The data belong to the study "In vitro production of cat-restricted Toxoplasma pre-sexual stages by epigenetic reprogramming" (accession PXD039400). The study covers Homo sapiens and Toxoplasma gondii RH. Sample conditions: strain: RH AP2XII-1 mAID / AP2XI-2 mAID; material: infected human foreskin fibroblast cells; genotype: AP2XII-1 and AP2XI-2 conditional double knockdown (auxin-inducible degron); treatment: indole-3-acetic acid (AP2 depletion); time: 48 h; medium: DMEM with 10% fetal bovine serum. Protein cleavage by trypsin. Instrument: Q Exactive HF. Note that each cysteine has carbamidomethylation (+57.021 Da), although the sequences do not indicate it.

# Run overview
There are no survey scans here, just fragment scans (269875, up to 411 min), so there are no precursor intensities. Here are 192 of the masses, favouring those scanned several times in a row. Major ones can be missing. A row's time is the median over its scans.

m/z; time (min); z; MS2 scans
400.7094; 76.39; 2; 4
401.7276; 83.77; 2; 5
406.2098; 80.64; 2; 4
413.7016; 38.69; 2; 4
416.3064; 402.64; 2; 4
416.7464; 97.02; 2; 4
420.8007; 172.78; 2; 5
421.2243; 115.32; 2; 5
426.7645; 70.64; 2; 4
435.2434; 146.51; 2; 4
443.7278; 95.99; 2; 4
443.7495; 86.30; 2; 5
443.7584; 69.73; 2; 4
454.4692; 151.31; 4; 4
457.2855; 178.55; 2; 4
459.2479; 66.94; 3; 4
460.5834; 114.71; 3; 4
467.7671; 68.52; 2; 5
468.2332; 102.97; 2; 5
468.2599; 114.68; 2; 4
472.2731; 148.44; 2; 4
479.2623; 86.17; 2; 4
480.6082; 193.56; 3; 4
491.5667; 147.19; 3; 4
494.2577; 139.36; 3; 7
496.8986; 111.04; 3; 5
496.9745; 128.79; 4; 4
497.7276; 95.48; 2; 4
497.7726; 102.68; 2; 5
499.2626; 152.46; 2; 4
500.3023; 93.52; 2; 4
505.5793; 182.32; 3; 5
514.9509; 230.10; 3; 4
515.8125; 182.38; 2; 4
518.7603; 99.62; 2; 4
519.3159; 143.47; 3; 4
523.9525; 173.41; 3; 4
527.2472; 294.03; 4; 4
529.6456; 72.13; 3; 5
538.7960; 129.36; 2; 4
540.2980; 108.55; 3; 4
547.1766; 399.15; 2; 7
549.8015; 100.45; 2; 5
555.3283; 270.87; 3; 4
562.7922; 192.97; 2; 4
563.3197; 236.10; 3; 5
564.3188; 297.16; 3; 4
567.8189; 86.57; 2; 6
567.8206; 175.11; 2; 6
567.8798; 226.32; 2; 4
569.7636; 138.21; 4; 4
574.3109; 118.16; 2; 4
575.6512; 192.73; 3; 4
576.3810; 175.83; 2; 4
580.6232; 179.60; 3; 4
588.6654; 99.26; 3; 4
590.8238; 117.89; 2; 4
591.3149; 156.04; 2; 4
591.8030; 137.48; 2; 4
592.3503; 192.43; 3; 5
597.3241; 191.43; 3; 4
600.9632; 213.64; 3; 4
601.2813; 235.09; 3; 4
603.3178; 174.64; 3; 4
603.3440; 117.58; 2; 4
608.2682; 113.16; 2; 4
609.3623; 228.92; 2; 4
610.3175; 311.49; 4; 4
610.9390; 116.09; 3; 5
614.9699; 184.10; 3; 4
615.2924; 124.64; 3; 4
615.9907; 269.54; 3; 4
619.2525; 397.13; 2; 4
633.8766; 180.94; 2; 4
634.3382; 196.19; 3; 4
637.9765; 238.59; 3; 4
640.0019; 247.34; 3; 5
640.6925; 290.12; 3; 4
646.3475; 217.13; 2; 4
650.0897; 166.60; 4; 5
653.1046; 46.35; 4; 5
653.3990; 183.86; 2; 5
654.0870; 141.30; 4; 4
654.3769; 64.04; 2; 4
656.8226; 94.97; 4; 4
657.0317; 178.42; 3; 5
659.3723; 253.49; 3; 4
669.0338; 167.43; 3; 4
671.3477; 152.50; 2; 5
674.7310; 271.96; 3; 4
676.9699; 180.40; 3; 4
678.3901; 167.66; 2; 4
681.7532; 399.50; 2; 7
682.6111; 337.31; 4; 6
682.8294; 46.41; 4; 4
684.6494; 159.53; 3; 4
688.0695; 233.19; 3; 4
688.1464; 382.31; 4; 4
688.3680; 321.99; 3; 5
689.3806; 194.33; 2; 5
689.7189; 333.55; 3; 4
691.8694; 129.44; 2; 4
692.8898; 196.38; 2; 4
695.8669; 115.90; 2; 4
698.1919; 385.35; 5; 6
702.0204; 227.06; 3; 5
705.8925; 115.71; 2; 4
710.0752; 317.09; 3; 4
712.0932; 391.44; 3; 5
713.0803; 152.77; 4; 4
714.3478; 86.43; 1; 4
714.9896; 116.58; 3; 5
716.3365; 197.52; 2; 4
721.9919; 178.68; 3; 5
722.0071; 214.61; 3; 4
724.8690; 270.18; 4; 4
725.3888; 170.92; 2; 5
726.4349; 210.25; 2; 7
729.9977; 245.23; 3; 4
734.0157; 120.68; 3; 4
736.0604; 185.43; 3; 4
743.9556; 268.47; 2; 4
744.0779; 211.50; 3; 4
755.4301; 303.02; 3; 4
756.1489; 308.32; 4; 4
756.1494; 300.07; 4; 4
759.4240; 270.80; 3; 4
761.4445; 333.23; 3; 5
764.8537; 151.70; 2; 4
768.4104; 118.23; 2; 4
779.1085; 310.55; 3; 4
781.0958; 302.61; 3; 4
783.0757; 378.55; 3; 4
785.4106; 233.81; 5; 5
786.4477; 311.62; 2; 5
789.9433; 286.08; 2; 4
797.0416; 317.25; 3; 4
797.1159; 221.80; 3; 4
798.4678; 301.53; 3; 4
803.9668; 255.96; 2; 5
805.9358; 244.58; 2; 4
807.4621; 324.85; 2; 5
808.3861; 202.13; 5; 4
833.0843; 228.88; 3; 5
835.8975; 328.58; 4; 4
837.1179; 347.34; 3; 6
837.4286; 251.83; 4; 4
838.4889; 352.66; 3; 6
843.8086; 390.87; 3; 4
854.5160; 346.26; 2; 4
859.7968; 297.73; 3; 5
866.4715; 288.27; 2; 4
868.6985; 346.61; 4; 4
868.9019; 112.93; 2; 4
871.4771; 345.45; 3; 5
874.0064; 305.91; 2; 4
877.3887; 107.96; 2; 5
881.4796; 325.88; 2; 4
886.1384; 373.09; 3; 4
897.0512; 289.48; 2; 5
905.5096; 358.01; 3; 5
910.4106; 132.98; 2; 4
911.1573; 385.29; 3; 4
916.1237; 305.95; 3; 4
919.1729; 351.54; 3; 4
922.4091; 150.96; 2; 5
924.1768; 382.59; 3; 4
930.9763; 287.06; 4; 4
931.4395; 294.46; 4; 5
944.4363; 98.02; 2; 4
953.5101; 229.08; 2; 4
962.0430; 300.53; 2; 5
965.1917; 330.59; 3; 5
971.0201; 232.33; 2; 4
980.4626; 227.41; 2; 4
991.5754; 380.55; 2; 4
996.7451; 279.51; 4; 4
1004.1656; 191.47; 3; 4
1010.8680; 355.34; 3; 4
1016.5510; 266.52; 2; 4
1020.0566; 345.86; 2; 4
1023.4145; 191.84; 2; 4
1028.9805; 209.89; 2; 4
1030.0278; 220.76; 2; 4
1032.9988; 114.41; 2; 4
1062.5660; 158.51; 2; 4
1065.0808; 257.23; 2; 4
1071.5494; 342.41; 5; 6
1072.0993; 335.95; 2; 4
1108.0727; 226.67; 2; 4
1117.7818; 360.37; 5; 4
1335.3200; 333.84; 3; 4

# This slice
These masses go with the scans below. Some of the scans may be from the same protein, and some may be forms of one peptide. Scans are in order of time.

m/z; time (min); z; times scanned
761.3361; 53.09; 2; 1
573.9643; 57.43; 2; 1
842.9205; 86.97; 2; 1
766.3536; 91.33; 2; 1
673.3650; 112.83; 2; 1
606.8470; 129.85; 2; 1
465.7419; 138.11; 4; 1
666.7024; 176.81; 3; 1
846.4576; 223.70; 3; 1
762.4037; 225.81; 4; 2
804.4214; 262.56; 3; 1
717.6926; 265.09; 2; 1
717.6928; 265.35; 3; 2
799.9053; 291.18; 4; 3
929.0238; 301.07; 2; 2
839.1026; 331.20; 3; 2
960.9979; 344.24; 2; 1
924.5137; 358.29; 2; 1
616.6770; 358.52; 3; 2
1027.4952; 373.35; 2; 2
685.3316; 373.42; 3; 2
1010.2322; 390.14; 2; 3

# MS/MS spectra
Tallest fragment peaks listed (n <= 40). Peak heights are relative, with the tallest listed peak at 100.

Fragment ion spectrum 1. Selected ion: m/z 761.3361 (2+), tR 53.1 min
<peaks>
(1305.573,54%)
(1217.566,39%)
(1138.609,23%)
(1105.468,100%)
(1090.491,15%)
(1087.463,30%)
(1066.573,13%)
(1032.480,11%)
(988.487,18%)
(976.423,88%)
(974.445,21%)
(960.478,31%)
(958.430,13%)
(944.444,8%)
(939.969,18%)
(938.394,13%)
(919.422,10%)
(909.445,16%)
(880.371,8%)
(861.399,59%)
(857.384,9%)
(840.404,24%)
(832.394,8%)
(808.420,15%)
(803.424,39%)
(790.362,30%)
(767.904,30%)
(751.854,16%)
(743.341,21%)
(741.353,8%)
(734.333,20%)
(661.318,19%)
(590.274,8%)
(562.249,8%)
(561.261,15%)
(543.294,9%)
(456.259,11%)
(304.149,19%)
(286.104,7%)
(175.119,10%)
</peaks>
Annotated peaks: y(9)+ at 1105.468; y(8)+ at 976.423; y(7)+ at 861.399; y(11)+ at 1305.573; y(9)-H2O+ at 1087.463; y(6)+ at 790.362; y(5)+ at 661.318; y(1)+ at 175.119; y(4)+ at 562.249; b(3)-H2O+ at 286.104
Likeliest peptide: SESLEDAEVEEER
Estimated probability: 99%
Alternatives: none
Source protein: Putative metalloproteinase TLN4 (F1DI03, Toxoplasma gondii)

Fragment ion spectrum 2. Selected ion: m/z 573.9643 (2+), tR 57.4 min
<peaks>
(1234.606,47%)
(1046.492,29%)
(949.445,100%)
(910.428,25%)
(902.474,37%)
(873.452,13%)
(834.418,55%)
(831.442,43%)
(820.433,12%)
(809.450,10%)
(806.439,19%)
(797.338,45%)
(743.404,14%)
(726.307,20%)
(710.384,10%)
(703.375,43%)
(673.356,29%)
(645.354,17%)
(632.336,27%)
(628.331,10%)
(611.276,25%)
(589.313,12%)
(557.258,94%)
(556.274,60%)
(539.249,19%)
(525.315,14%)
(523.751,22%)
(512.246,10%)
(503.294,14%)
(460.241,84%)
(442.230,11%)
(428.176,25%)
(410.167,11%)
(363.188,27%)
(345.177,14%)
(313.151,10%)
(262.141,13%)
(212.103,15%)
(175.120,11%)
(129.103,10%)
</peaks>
Annotated peaks: none made
Likeliest peptide: none found

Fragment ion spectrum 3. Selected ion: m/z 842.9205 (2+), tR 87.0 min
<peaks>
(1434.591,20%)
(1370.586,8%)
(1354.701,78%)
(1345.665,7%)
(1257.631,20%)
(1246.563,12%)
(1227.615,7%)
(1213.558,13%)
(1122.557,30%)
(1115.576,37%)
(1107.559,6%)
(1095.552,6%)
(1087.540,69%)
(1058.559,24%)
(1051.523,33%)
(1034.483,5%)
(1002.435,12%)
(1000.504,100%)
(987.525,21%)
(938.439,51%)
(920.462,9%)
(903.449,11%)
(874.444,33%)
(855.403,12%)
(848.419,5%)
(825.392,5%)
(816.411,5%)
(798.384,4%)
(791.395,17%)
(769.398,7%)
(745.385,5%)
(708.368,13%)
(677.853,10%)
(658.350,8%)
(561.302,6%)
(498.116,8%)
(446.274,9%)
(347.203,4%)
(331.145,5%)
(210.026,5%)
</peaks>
Annotated peaks: y(10)+ at 1000.504; y(14)+ at 1354.701; y(11)+ at 1087.540; y(13)+ at 1257.631; y(9)+ at 903.449; y(14)++ at 677.853; y(6)+ at 658.350; y(5)+ at 561.302; b(3)+ at 331.145; y(7)+ at 745.385; y(8)+ at 816.411
Likeliest peptide: CGLPGLSPSASPSAEVR
Estimated probability: 99%
Alternatives: none
Source protein: Putative metalloproteinase TLN4 (F1DI03, Toxoplasma gondii)

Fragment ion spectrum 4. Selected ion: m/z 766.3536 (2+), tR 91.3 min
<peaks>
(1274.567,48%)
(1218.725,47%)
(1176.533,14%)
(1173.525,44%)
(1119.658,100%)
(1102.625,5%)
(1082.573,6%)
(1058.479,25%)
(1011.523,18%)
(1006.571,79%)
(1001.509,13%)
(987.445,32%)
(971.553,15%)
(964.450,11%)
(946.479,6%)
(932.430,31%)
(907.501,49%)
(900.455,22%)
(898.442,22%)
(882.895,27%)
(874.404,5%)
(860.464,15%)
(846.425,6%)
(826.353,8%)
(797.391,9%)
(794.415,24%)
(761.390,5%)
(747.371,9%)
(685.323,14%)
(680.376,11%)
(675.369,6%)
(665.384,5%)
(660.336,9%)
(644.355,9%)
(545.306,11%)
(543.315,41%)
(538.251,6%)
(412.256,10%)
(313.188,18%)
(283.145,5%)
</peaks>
Annotated peaks: y(11)+ at 1274.567; y(10)+ at 1173.525; y(8)+ at 987.445; y(9)+ at 1058.479; y(5)+ at 685.323; y(4)+ at 538.251
Likeliest peptide: SAVTDASSQFEDFK
Estimated probability: 90%
Alternatives: none
Source protein: Putative metalloproteinase TLN4 (F1DI03, Toxoplasma gondii)

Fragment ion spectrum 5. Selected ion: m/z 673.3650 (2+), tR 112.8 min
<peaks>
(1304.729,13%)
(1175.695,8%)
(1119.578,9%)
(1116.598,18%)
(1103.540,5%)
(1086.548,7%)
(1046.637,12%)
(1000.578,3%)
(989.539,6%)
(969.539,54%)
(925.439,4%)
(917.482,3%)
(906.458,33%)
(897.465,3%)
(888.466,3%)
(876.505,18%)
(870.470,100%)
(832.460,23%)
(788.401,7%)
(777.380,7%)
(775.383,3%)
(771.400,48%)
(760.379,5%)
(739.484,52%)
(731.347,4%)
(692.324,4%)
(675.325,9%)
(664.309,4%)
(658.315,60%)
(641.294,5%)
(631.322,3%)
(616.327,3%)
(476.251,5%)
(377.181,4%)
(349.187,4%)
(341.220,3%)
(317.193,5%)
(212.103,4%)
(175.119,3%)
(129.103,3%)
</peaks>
Annotated peaks: y(8)+ at 870.470; y(6)+ at 658.315; y(9)+ at 969.539; y(7)+ at 771.400; y(10)+ at 1116.598; y(6)-NH3+ at 641.294; b(5)+ at 476.251; y(3)+ at 317.193; b(3)-H2O+ at 212.103; b(4)+ at 377.181; a(4)+ at 349.187; y(1)+ at 175.119
Likeliest peptide: ASAFVVLPEDAAR
Estimated probability: 90%
Alternatives: none
Source protein: Putative metalloproteinase TLN4 (F1DI03, Toxoplasma gondii)

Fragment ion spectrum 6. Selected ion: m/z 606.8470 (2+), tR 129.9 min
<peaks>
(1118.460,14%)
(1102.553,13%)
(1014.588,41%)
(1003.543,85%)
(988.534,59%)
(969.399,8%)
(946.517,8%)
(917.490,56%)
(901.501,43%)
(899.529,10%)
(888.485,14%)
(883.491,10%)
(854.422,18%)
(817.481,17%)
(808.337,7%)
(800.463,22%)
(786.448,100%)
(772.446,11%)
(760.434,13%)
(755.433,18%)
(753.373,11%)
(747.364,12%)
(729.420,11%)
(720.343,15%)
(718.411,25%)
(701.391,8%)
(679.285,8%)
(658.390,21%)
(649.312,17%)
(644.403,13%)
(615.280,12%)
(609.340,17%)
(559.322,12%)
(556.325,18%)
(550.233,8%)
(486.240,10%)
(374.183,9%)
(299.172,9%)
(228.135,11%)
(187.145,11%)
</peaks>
Annotated peaks: y(8)+ at 901.501; y(9)+ at 1014.588; b(8)+ at 854.422; y(7)-NH3+ at 755.433; y(10)++ at 556.325; y(6)+ at 644.403; y(7)+ at 772.446; y(8)-H2O+ at 883.491; int QGL at 299.172
Likeliest peptide: TPLEQGLDVLK
Estimated probability: 99%
Alternatives: none
Source protein: Putative metalloproteinase TLN4 (F1DI03, Toxoplasma gondii)

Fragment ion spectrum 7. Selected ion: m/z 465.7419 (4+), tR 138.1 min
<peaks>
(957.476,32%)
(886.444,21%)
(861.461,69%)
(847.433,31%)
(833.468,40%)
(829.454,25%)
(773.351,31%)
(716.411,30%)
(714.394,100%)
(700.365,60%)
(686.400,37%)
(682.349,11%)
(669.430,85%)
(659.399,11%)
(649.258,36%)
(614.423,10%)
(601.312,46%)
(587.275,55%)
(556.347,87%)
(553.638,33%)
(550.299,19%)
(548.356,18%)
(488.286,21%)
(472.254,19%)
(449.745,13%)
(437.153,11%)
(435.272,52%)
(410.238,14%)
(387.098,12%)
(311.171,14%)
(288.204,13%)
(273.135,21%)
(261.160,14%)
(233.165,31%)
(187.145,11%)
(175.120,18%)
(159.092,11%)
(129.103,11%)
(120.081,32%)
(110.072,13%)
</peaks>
Annotated peaks: none made
Likeliest peptide: unassigned

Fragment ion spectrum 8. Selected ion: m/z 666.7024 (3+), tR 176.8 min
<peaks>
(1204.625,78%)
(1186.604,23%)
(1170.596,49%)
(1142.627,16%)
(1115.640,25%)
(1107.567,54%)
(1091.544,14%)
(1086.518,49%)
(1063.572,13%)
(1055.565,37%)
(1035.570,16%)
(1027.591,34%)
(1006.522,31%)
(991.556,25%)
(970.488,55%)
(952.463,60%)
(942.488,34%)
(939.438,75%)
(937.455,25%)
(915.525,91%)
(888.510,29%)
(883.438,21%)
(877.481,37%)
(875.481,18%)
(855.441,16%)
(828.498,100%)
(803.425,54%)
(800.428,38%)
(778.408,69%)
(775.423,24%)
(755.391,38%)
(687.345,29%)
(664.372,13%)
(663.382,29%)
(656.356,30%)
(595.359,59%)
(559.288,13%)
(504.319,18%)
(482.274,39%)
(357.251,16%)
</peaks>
Annotated peaks: y(7)+ at 828.498; y(8)+ at 915.525; b(8)-H2O+ at 952.463; b(5)+ at 595.359; b(8)+ at 970.488; b(10)+ at 1170.596; b(4)+ at 482.274; b(6)+ at 755.391; a(8)+ at 942.488; y(10)+ at 1115.640; b(7)+ at 883.438; y(4)+ at 504.319; y(3)+ at 357.251
Likeliest peptide: RVPEICQSLSPVQFPIK
Estimated probability: 99%
Alternatives: none
Source protein: Putative metalloproteinase TLN4 (F1DI03, Toxoplasma gondii)

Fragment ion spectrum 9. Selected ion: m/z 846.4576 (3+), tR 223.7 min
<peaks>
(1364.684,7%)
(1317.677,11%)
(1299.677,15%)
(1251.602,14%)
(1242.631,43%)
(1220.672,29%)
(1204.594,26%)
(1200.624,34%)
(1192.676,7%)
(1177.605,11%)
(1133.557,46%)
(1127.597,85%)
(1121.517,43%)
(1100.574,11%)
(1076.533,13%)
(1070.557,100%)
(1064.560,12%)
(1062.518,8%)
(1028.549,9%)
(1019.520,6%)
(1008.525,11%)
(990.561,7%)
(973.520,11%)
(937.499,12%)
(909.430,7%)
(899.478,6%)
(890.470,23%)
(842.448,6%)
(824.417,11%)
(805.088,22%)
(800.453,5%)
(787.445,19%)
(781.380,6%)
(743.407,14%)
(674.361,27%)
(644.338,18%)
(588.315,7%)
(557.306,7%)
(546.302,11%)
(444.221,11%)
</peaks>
Annotated peaks: y(21)++ at 1127.597; y(11)+ at 1133.557; b(11)+ at 1220.672; y(12)+ at 1204.594; y(8)+ at 890.470; y(6)+ at 644.338; y(13)-H2O+ at 1299.677; y(7)+ at 743.407; y(10)+ at 1076.533; y(4)+ at 444.221; y(13)+ at 1317.677; y(20)-NH3++ at 1062.518; y(5)+ at 557.306; b(9)+ at 990.561; y(9)+ at 1019.520
Likeliest peptide: LAVLPQRPDMVIAGGEFVSLPGDR
Estimated probability: 99%
Alternatives: none
Source protein: Putative metalloproteinase TLN4 (F1DI03, Toxoplasma gondii)
Looks chimeric with: FDWDGPWLQAATQR (2+, m/z 845.90): y(5)+ at 546.302; y(6)+ at 674.361; y(7)+ at 787.445; y(8)+ at 973.520

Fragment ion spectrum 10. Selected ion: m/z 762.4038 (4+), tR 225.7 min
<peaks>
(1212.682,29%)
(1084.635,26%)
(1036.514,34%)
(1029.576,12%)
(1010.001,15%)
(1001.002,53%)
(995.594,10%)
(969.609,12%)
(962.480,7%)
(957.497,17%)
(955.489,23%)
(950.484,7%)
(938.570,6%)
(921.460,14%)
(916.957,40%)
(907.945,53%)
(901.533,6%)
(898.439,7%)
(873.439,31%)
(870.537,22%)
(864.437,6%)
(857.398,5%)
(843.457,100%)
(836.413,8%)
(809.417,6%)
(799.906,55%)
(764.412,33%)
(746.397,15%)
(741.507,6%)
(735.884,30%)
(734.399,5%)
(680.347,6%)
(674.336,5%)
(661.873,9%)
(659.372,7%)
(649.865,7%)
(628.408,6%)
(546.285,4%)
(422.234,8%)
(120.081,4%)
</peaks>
Annotated peaks: y(8)+ at 843.457; b(15)++ at 799.906; b(19)-H2O++ at 1001.002; b(17)-H2O++ at 907.945; b(17)++ at 916.957; b(10)-H2O+ at 1036.514; b(16)++ at 873.439; b(14)++ at 735.884; b(18)-H2O++ at 957.497; y(7)+ at 746.397; b(19)++ at 1010.001; y(8)++ at 422.234; y(6)+ at 659.372; b(9)+ at 898.439; b(16)-H2O++ at 864.437; b(7)+ at 680.347; y(5)+ at 546.285; imm F at 120.081
Likeliest peptide: GSAEVVHAFRPYGVQFSVSALPSLAQAEK isolated at M+1
Estimated probability: 90%
Alternatives: none
Source protein: Putative metalloproteinase TLN4 (F1DI03, Toxoplasma gondii)

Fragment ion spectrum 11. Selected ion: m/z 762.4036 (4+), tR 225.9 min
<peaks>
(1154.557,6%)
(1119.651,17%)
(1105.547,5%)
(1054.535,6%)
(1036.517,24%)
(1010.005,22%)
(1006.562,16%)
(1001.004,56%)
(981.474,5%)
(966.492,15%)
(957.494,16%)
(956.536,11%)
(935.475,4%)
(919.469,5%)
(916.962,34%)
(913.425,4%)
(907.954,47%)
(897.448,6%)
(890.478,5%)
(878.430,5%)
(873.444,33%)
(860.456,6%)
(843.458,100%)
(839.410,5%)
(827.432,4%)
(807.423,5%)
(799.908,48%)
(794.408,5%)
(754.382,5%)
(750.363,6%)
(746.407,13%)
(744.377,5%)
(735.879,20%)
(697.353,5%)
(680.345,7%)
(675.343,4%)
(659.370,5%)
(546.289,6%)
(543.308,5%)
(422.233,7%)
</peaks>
Annotated peaks: y(8)+ at 843.458; b(19)-H2O++ at 1001.004; b(15)++ at 799.908; b(17)-H2O++ at 907.954; b(17)++ at 916.962; b(16)++ at 873.444; b(19)++ at 1010.005; b(14)++ at 735.879; b(18)-H2O++ at 957.494; b(18)++ at 966.492; y(7)+ at 746.407; y(9)+ at 956.536; b(7)+ at 680.345; y(8)++ at 422.233; y(5)+ at 546.289; b(10)+ at 1054.535; y(6)+ at 659.370; b(20)+++ at 697.353
Likeliest peptide: GSAEVVHAFRPYGVQFSVSALPSLAQAEK isolated at M+1
Estimated probability: 90%
Alternatives: none
Source protein: Putative metalloproteinase TLN4 (F1DI03, Toxoplasma gondii)

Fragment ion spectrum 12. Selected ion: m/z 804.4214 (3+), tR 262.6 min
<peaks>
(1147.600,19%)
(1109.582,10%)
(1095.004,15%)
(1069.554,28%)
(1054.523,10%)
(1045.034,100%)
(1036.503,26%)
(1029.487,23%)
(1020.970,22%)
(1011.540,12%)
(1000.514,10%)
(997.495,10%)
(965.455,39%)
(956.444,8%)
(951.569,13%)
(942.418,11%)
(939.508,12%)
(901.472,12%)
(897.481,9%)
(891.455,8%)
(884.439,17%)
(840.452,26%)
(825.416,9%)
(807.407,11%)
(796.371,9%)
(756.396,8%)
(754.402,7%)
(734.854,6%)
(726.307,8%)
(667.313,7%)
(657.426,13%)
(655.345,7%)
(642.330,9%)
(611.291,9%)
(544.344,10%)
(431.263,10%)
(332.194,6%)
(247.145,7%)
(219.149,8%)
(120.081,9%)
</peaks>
Annotated peaks: y(20)-H2O++ at 1147.600; y(6)+ at 657.426; y(8)+ at 951.569; b(8)+ at 901.472; y(4)+ at 431.263; y(5)+ at 544.344; imm F at 120.081; a(2)+ at 219.149; b(2)+ at 247.145; y(3)+ at 332.194
Likeliest peptide: VFLSKPNDVNADCFFLLVQGK
Estimated probability: 90%
Alternatives: none
Source protein: Transcription initiation factor IIF subunit alpha (BN1205_083690, B9PTK9, Toxoplasma gondii)

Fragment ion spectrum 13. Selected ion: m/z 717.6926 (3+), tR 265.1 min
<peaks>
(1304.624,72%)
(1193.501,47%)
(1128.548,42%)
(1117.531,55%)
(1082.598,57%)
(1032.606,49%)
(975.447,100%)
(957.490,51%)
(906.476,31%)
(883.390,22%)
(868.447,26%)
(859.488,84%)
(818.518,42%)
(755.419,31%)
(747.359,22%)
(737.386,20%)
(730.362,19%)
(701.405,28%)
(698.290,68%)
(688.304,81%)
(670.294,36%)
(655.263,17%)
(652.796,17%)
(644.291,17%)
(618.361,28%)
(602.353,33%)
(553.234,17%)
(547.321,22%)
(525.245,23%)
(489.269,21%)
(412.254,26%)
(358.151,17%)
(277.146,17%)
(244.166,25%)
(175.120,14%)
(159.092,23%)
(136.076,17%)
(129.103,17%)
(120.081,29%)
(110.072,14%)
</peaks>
Annotated peaks: y(9)+ at 859.488; b(10)+ at 1193.501; y(6)+ at 602.353; y(8)-NH3+ at 755.419; y(7)+ at 701.405; imm W at 159.092; y(5)+ at 489.269; b(9)-NH3++ at 553.234; imm Y at 136.076; y(1)-H2O+ at 129.103
Likeliest peptide: SWTYKDPEDAVSAVIAAAEK
Estimated probability: 90%
Alternatives: none
Source protein: Putative metalloproteinase TLN4 (F1DI03, Toxoplasma gondii)

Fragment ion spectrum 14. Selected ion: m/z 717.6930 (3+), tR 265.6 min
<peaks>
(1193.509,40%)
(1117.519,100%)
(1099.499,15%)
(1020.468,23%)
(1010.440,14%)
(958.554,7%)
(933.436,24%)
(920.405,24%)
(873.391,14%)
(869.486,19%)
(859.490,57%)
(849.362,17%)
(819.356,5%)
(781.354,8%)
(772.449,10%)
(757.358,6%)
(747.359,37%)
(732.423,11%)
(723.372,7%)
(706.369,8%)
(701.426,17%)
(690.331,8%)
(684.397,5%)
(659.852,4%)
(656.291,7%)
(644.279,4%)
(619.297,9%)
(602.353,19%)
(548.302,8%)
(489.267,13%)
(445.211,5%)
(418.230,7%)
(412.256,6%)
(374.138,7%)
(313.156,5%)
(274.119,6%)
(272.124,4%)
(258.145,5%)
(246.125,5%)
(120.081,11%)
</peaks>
Same precursor as scan 13. Recurring here: scan 13's b(10)+, y(5)+, y(6)+ and y(9)+.
Annotated peaks: y(9)+ at 859.490; b(10)+ at 1193.509; y(6)+ at 602.353; y(7)+ at 701.426; y(5)+ at 489.267; y(8)+ at 772.449; b(6)+ at 781.354; y(10)+ at 958.554; y(4)+ at 418.230; b(2)+ at 274.119; a(2)+ at 246.125; y(2)-H2O+ at 258.145; y(7)-NH3+ at 684.397; int AAE at 272.124
Likeliest peptide: SWTYKDPEDAVSAVIAAAEK
Estimated probability: 90%
Alternatives: none
Source protein: Putative metalloproteinase TLN4 (F1DI03, Toxoplasma gondii)

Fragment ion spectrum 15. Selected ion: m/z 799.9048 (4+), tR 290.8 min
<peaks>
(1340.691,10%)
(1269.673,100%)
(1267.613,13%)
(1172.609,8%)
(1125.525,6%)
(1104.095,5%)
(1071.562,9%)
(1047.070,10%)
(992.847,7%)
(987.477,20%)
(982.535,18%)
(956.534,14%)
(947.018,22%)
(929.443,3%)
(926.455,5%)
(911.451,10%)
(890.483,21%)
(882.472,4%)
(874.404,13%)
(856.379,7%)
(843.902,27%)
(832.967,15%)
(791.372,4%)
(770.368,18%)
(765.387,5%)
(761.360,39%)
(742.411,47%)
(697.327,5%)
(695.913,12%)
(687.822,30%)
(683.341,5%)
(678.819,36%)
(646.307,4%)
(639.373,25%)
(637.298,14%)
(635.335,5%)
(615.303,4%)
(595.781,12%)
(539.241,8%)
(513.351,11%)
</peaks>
Annotated peaks: y(11)+ at 1269.673; y(6)+ at 742.411; b(15)-H2O++ at 761.360; b(14)-H2O++ at 687.822; b(16)++ at 843.902; b(15)++ at 770.368; b(13)-H2O++ at 637.298; y(8)+ at 956.534; b(25)-H2O++ at 1267.613; b(12)++ at 595.781; y(12)+ at 1340.691; y(9)+ at 1071.562; y(10)+ at 1172.609; b(11)++ at 539.241; y(11)++ at 635.335; b(13)++ at 646.307
Likeliest peptide: GGTHNAHTTAELTTFFVAAPTDTLPELLDR
Estimated probability: 90%
Alternatives: none
Source protein: Putative metalloproteinase TLN4 (F1DI03, Toxoplasma gondii)

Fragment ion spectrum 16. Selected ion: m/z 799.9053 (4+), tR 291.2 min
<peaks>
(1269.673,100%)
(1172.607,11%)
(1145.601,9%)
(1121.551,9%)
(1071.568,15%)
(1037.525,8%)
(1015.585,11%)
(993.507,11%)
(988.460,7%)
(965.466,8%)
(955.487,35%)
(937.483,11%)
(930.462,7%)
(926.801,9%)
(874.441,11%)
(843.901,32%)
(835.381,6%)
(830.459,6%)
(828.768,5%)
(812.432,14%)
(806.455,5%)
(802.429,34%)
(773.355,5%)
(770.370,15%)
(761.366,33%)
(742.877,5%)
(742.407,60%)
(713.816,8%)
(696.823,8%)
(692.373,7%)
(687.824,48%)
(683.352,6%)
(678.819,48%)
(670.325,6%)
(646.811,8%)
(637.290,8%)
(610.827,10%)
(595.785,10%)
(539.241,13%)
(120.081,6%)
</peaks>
The same precursor as scan 15 and at about the same time. Shared peaks include scan 15's b(11)++, b(12)++, b(15)++, b(16)++, y(6)+, y(9)+, y(10)+ and y(11)+.
Annotated peaks: y(11)+ at 1269.673; y(6)+ at 742.407; b(14)-H2O++ at 687.824; b(15)-H2O++ at 761.366; b(16)++ at 843.901; b(15)++ at 770.370; y(9)+ at 1071.568; b(11)++ at 539.241; y(10)+ at 1172.607; b(12)++ at 595.785; b(14)++ at 696.823; b(13)-H2O++ at 637.290; b(16)-NH3++ at 835.381; imm F at 120.081
Likeliest peptide: GGTHNAHTTAELTTFFVAAPTDTLPELLDR
Estimated probability: 90%
Alternatives: none
Source protein: Putative metalloproteinase TLN4 (F1DI03, Toxoplasma gondii)

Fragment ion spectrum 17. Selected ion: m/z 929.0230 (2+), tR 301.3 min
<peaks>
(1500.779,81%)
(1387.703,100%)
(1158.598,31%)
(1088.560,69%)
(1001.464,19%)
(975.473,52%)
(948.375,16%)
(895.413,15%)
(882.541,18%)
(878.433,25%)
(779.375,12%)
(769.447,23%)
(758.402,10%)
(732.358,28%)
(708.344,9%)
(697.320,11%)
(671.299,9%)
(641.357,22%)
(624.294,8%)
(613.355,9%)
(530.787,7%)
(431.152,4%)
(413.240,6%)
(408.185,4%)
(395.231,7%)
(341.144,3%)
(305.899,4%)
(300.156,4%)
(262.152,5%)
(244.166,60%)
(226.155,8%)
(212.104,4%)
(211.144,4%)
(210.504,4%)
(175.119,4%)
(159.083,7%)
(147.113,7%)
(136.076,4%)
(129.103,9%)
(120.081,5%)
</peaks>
Annotated peaks: none made
Likeliest peptide: none found

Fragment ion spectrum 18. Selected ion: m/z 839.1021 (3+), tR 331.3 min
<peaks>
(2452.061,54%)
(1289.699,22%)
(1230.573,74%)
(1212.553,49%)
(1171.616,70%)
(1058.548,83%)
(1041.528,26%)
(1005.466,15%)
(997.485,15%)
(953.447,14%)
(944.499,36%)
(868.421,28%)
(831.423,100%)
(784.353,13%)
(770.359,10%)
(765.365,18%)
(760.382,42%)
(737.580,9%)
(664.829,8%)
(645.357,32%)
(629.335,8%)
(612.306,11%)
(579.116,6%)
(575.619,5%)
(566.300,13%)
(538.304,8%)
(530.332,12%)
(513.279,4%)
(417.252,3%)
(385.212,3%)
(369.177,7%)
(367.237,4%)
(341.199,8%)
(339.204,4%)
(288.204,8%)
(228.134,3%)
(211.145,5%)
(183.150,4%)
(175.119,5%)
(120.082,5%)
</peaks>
Annotated peaks: y(7)+ at 831.423; y(9)+ at 1058.548; b(12)+ at 1230.573; b(12)-H2O+ at 1212.553; y(6)+ at 760.382; y(8)+ at 944.499; y(5)+ at 645.357; b(8)-H2O+ at 868.421; y(9)-NH3+ at 1041.528; b(5)-NH3+ at 566.300; y(4)+ at 530.332; y(2)+ at 288.204; y(1)+ at 175.119; int PL at 211.145; imm F at 120.082; b(3)+ at 339.204; int PL-CO at 183.150; int LN at 228.134; y(3)+ at 417.252
Likeliest peptide: QPLPFSESAGSEILNLADDIEIR isolated at M+1
Estimated probability: 99%
Alternatives: none
Source protein: Putative metalloproteinase TLN4 (F1DI03, Toxoplasma gondii)

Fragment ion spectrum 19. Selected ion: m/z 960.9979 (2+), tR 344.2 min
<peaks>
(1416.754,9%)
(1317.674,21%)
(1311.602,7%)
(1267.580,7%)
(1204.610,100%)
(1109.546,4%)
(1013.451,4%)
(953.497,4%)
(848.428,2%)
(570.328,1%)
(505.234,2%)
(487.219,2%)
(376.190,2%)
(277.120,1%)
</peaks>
Annotated peaks: y(10)+ at 1204.610; y(11)+ at 1317.674; y(12)+ at 1416.754; b(4)-H2O+ at 487.219; b(4)+ at 505.234; b(3)+ at 376.190; b(2)+ at 277.120
Likeliest peptide: EFVEVLPISGWLNFDR
Estimated probability: 90%
Alternatives: none
Source protein: Transcription initiation factor IIF subunit alpha (BN1205_083690, B9PTK9, Toxoplasma gondii)

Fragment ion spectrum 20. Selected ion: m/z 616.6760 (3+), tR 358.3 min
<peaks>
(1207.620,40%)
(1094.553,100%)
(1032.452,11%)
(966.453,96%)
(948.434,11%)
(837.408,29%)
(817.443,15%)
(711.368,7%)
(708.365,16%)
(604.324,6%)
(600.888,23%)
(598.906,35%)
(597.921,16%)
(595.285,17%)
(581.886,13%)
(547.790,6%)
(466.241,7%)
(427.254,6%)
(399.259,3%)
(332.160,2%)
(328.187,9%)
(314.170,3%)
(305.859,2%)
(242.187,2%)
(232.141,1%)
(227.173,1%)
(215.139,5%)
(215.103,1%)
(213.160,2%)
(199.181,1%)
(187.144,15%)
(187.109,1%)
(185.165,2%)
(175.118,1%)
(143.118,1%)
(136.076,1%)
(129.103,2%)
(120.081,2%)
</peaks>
Annotated peaks: y(9)+ at 1094.553; y(8)+ at 966.453; y(10)+ at 1207.620; y(7)+ at 837.408; y(5)+ at 595.285; y(6)+ at 708.365; y(14)++ at 817.443; a(2)+ at 187.144; y(8)-H2O+ at 948.434; int LVD at 328.187; y(4)+ at 466.241; y(12)++ at 711.368; y(10)++ at 604.324; int LVDV at 427.254; b(2)+ at 215.139; int VDV at 314.170; int LV at 213.160; int LK at 242.187; int LV-CO at 185.165; imm F at 120.081; y(2)+ at 232.141; int VD-CO at 187.109; y(1)+ at 175.118; int VD at 215.103
Likeliest peptide: TLLVDVLKEELESFGR
Estimated probability: 99%
Alternatives: none
Source protein: Putative metalloproteinase TLN4 (F1DI03, Toxoplasma gondii)

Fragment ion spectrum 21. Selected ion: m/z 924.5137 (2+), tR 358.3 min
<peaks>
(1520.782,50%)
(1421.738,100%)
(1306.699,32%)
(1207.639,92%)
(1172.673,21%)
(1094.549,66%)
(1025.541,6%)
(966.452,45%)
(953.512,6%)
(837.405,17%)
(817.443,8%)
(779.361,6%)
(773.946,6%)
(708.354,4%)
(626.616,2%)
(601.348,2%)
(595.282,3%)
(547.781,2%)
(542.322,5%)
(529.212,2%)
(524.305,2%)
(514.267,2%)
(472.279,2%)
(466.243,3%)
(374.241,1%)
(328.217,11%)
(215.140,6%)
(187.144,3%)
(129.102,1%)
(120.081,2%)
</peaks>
The same neutral mass as scan 20, in a different charge state and at about the same time. Shared peaks include that scan's y(4)+, y(5)+, y(6)+, y(7)+, y(8)+, y(9)+, y(10)+ and y(14)++.
Annotated peaks: y(12)+ at 1421.738; y(10)+ at 1207.639; y(9)+ at 1094.549; y(13)+ at 1520.782; y(8)+ at 966.452; y(11)+ at 1306.699; y(7)+ at 837.405; b(3)+ at 328.217; y(14)++ at 817.443; b(2)+ at 215.140; b(5)+ at 542.322; y(6)+ at 708.354; y(4)+ at 466.243; y(5)+ at 595.282; a(2)+ at 187.144; y(9)++ at 547.781; imm F at 120.081; b(5)-H2O+ at 524.305
Likeliest peptide: TLLVDVLKEELESFGR
Estimated probability: 99%
Alternatives: none
Source protein: Putative metalloproteinase TLN4 (F1DI03, Toxoplasma gondii)

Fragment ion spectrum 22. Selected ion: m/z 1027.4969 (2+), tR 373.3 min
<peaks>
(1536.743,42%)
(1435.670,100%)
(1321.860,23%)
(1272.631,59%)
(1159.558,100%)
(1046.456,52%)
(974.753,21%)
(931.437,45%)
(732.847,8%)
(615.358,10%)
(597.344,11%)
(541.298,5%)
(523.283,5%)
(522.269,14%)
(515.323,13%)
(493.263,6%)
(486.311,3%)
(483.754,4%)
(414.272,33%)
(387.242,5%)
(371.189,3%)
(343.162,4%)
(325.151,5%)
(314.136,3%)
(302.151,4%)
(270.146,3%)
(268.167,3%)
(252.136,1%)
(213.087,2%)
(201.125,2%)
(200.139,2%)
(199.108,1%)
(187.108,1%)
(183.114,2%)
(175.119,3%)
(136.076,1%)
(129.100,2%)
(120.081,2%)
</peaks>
Annotated peaks: y(9)+ at 1159.558; y(10)+ at 1272.631; y(8)+ at 1046.456; y(7)+ at 931.437; y(12)+ at 1536.743; y(4)+ at 522.269; b(3)-H2O+ at 270.146; b(4)-H2O+ at 371.189; y(1)+ at 175.119; int VT-H2O at 183.114; int VT at 201.125; imm F at 120.081; imm Y at 136.076; int SV at 187.108
Likeliest peptide: TSVTETYILDFFDEFAR
Estimated probability: 98%
Alternatives: none
Source protein: Putative metalloproteinase TLN4 (F1DI03, Toxoplasma gondii)

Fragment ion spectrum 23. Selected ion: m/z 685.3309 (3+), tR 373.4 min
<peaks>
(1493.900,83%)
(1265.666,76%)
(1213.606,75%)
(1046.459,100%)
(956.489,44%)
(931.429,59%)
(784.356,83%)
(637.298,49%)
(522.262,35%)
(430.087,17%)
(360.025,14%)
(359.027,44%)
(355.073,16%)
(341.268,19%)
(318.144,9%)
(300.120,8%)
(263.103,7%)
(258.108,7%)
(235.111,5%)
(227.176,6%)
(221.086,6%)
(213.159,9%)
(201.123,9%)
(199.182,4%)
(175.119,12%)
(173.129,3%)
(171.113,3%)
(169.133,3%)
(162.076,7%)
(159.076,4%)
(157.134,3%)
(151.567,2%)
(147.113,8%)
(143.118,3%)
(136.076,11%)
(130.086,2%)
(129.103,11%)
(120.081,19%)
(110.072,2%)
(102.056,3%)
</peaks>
The same neutral mass as scan 22, in a different charge state and at about the same time. The peaks in common include that scan's y(1)+, y(4)+, y(7)+ and y(8)+.
Annotated peaks: y(8)+ at 1046.459; y(6)+ at 784.356; y(7)+ at 931.429; y(5)+ at 637.298; y(4)+ at 522.262; imm F at 120.081; y(1)+ at 175.119; imm Y at 136.076; int VT at 201.123; int DF at 263.103; int IL at 227.176; int IL-CO at 199.182; int VT-CO at 173.129; imm E at 102.056
Likeliest peptide: TSVTETYILDFFDEFAR
Estimated probability: 90%
Alternatives: none
Source protein: Putative metalloproteinase TLN4 (F1DI03, Toxoplasma gondii)

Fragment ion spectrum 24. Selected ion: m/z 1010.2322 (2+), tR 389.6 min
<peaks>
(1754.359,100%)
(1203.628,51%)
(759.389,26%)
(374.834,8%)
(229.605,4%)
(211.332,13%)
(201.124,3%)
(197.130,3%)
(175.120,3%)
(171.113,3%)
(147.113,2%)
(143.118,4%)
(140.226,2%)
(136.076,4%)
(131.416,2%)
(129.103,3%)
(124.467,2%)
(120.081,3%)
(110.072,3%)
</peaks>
Annotated peaks: none made
Likeliest peptide: unassigned

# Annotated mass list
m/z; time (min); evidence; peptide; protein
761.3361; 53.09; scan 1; SESLEDAEVEEER; Putative metalloproteinase TLN4 (F1DI03)
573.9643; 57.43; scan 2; not assigned; -
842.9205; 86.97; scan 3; CGLPGLSPSASPSAEVR; Putative metalloproteinase TLN4 (F1DI03)
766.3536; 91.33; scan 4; SAVTDASSQFEDFK; Putative metalloproteinase TLN4 (F1DI03)
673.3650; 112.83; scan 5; ASAFVVLPEDAAR; Putative metalloproteinase TLN4 (F1DI03)
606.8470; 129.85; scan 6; TPLEQGLDVLK; Putative metalloproteinase TLN4 (F1DI03)
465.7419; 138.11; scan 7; not assigned; -
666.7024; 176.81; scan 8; RVPEICQSLSPVQFPIK; Putative metalloproteinase TLN4 (F1DI03)
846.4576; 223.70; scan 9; LAVLPQRPDMVIAGGEFVSLPGDR; Putative metalloproteinase TLN4 (F1DI03)
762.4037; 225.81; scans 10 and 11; GSAEVVHAFRPYGVQFSVSALPSLAQAEK isolated at M+1; Putative metalloproteinase TLN4 (F1DI03)
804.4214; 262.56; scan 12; VFLSKPNDVNADCFFLLVQGK; Transcription initiation factor IIF subunit alpha (B9PTK9)
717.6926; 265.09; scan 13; SWTYKDPEDAVSAVIAAAEK; Putative metalloproteinase TLN4 (F1DI03)
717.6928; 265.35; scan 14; SWTYKDPEDAVSAVIAAAEK; Putative metalloproteinase TLN4 (F1DI03)
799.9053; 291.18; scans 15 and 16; GGTHNAHTTAELTTFFVAAPTDTLPELLDR; Putative metalloproteinase TLN4 (F1DI03)
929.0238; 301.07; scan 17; not assigned; -
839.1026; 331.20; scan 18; QPLPFSESAGSEILNLADDIEIR isolated at M+1; Putative metalloproteinase TLN4 (F1DI03)
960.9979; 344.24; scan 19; EFVEVLPISGWLNFDR; Transcription initiation factor IIF subunit alpha (B9PTK9)
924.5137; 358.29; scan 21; TLLVDVLKEELESFGR; Putative metalloproteinase TLN4 (F1DI03)
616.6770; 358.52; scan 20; TLLVDVLKEELESFGR; Putative metalloproteinase TLN4 (F1DI03)
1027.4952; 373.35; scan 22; TSVTETYILDFFDEFAR; Putative metalloproteinase TLN4 (F1DI03)
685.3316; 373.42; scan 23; TSVTETYILDFFDEFAR; Putative metalloproteinase TLN4 (F1DI03)
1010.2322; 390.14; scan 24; not assigned; -

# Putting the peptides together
- Scans 1, 3, 4, 5, 6, 8, 9, 10, 11, 13, 14, 15, 16, 18, 20, 21, 22 and 23: 13 peptides of Putative metalloproteinase TLN4 (F1DI03, Toxoplasma gondii). These scans cover residues 286-315, 399-409, 712-728, 733-792, 795-836, 893-909, 929-941, 1106-1119, 1158-1180 and 1391-1407 of its 2435 residues.
- Scans 12 and 19: 2 peptides of Transcription initiation factor IIF subunit alpha (BN1205_083690, B9PTK9, Toxoplasma gondii). These scans cover residues 193-229 of its 544 residues.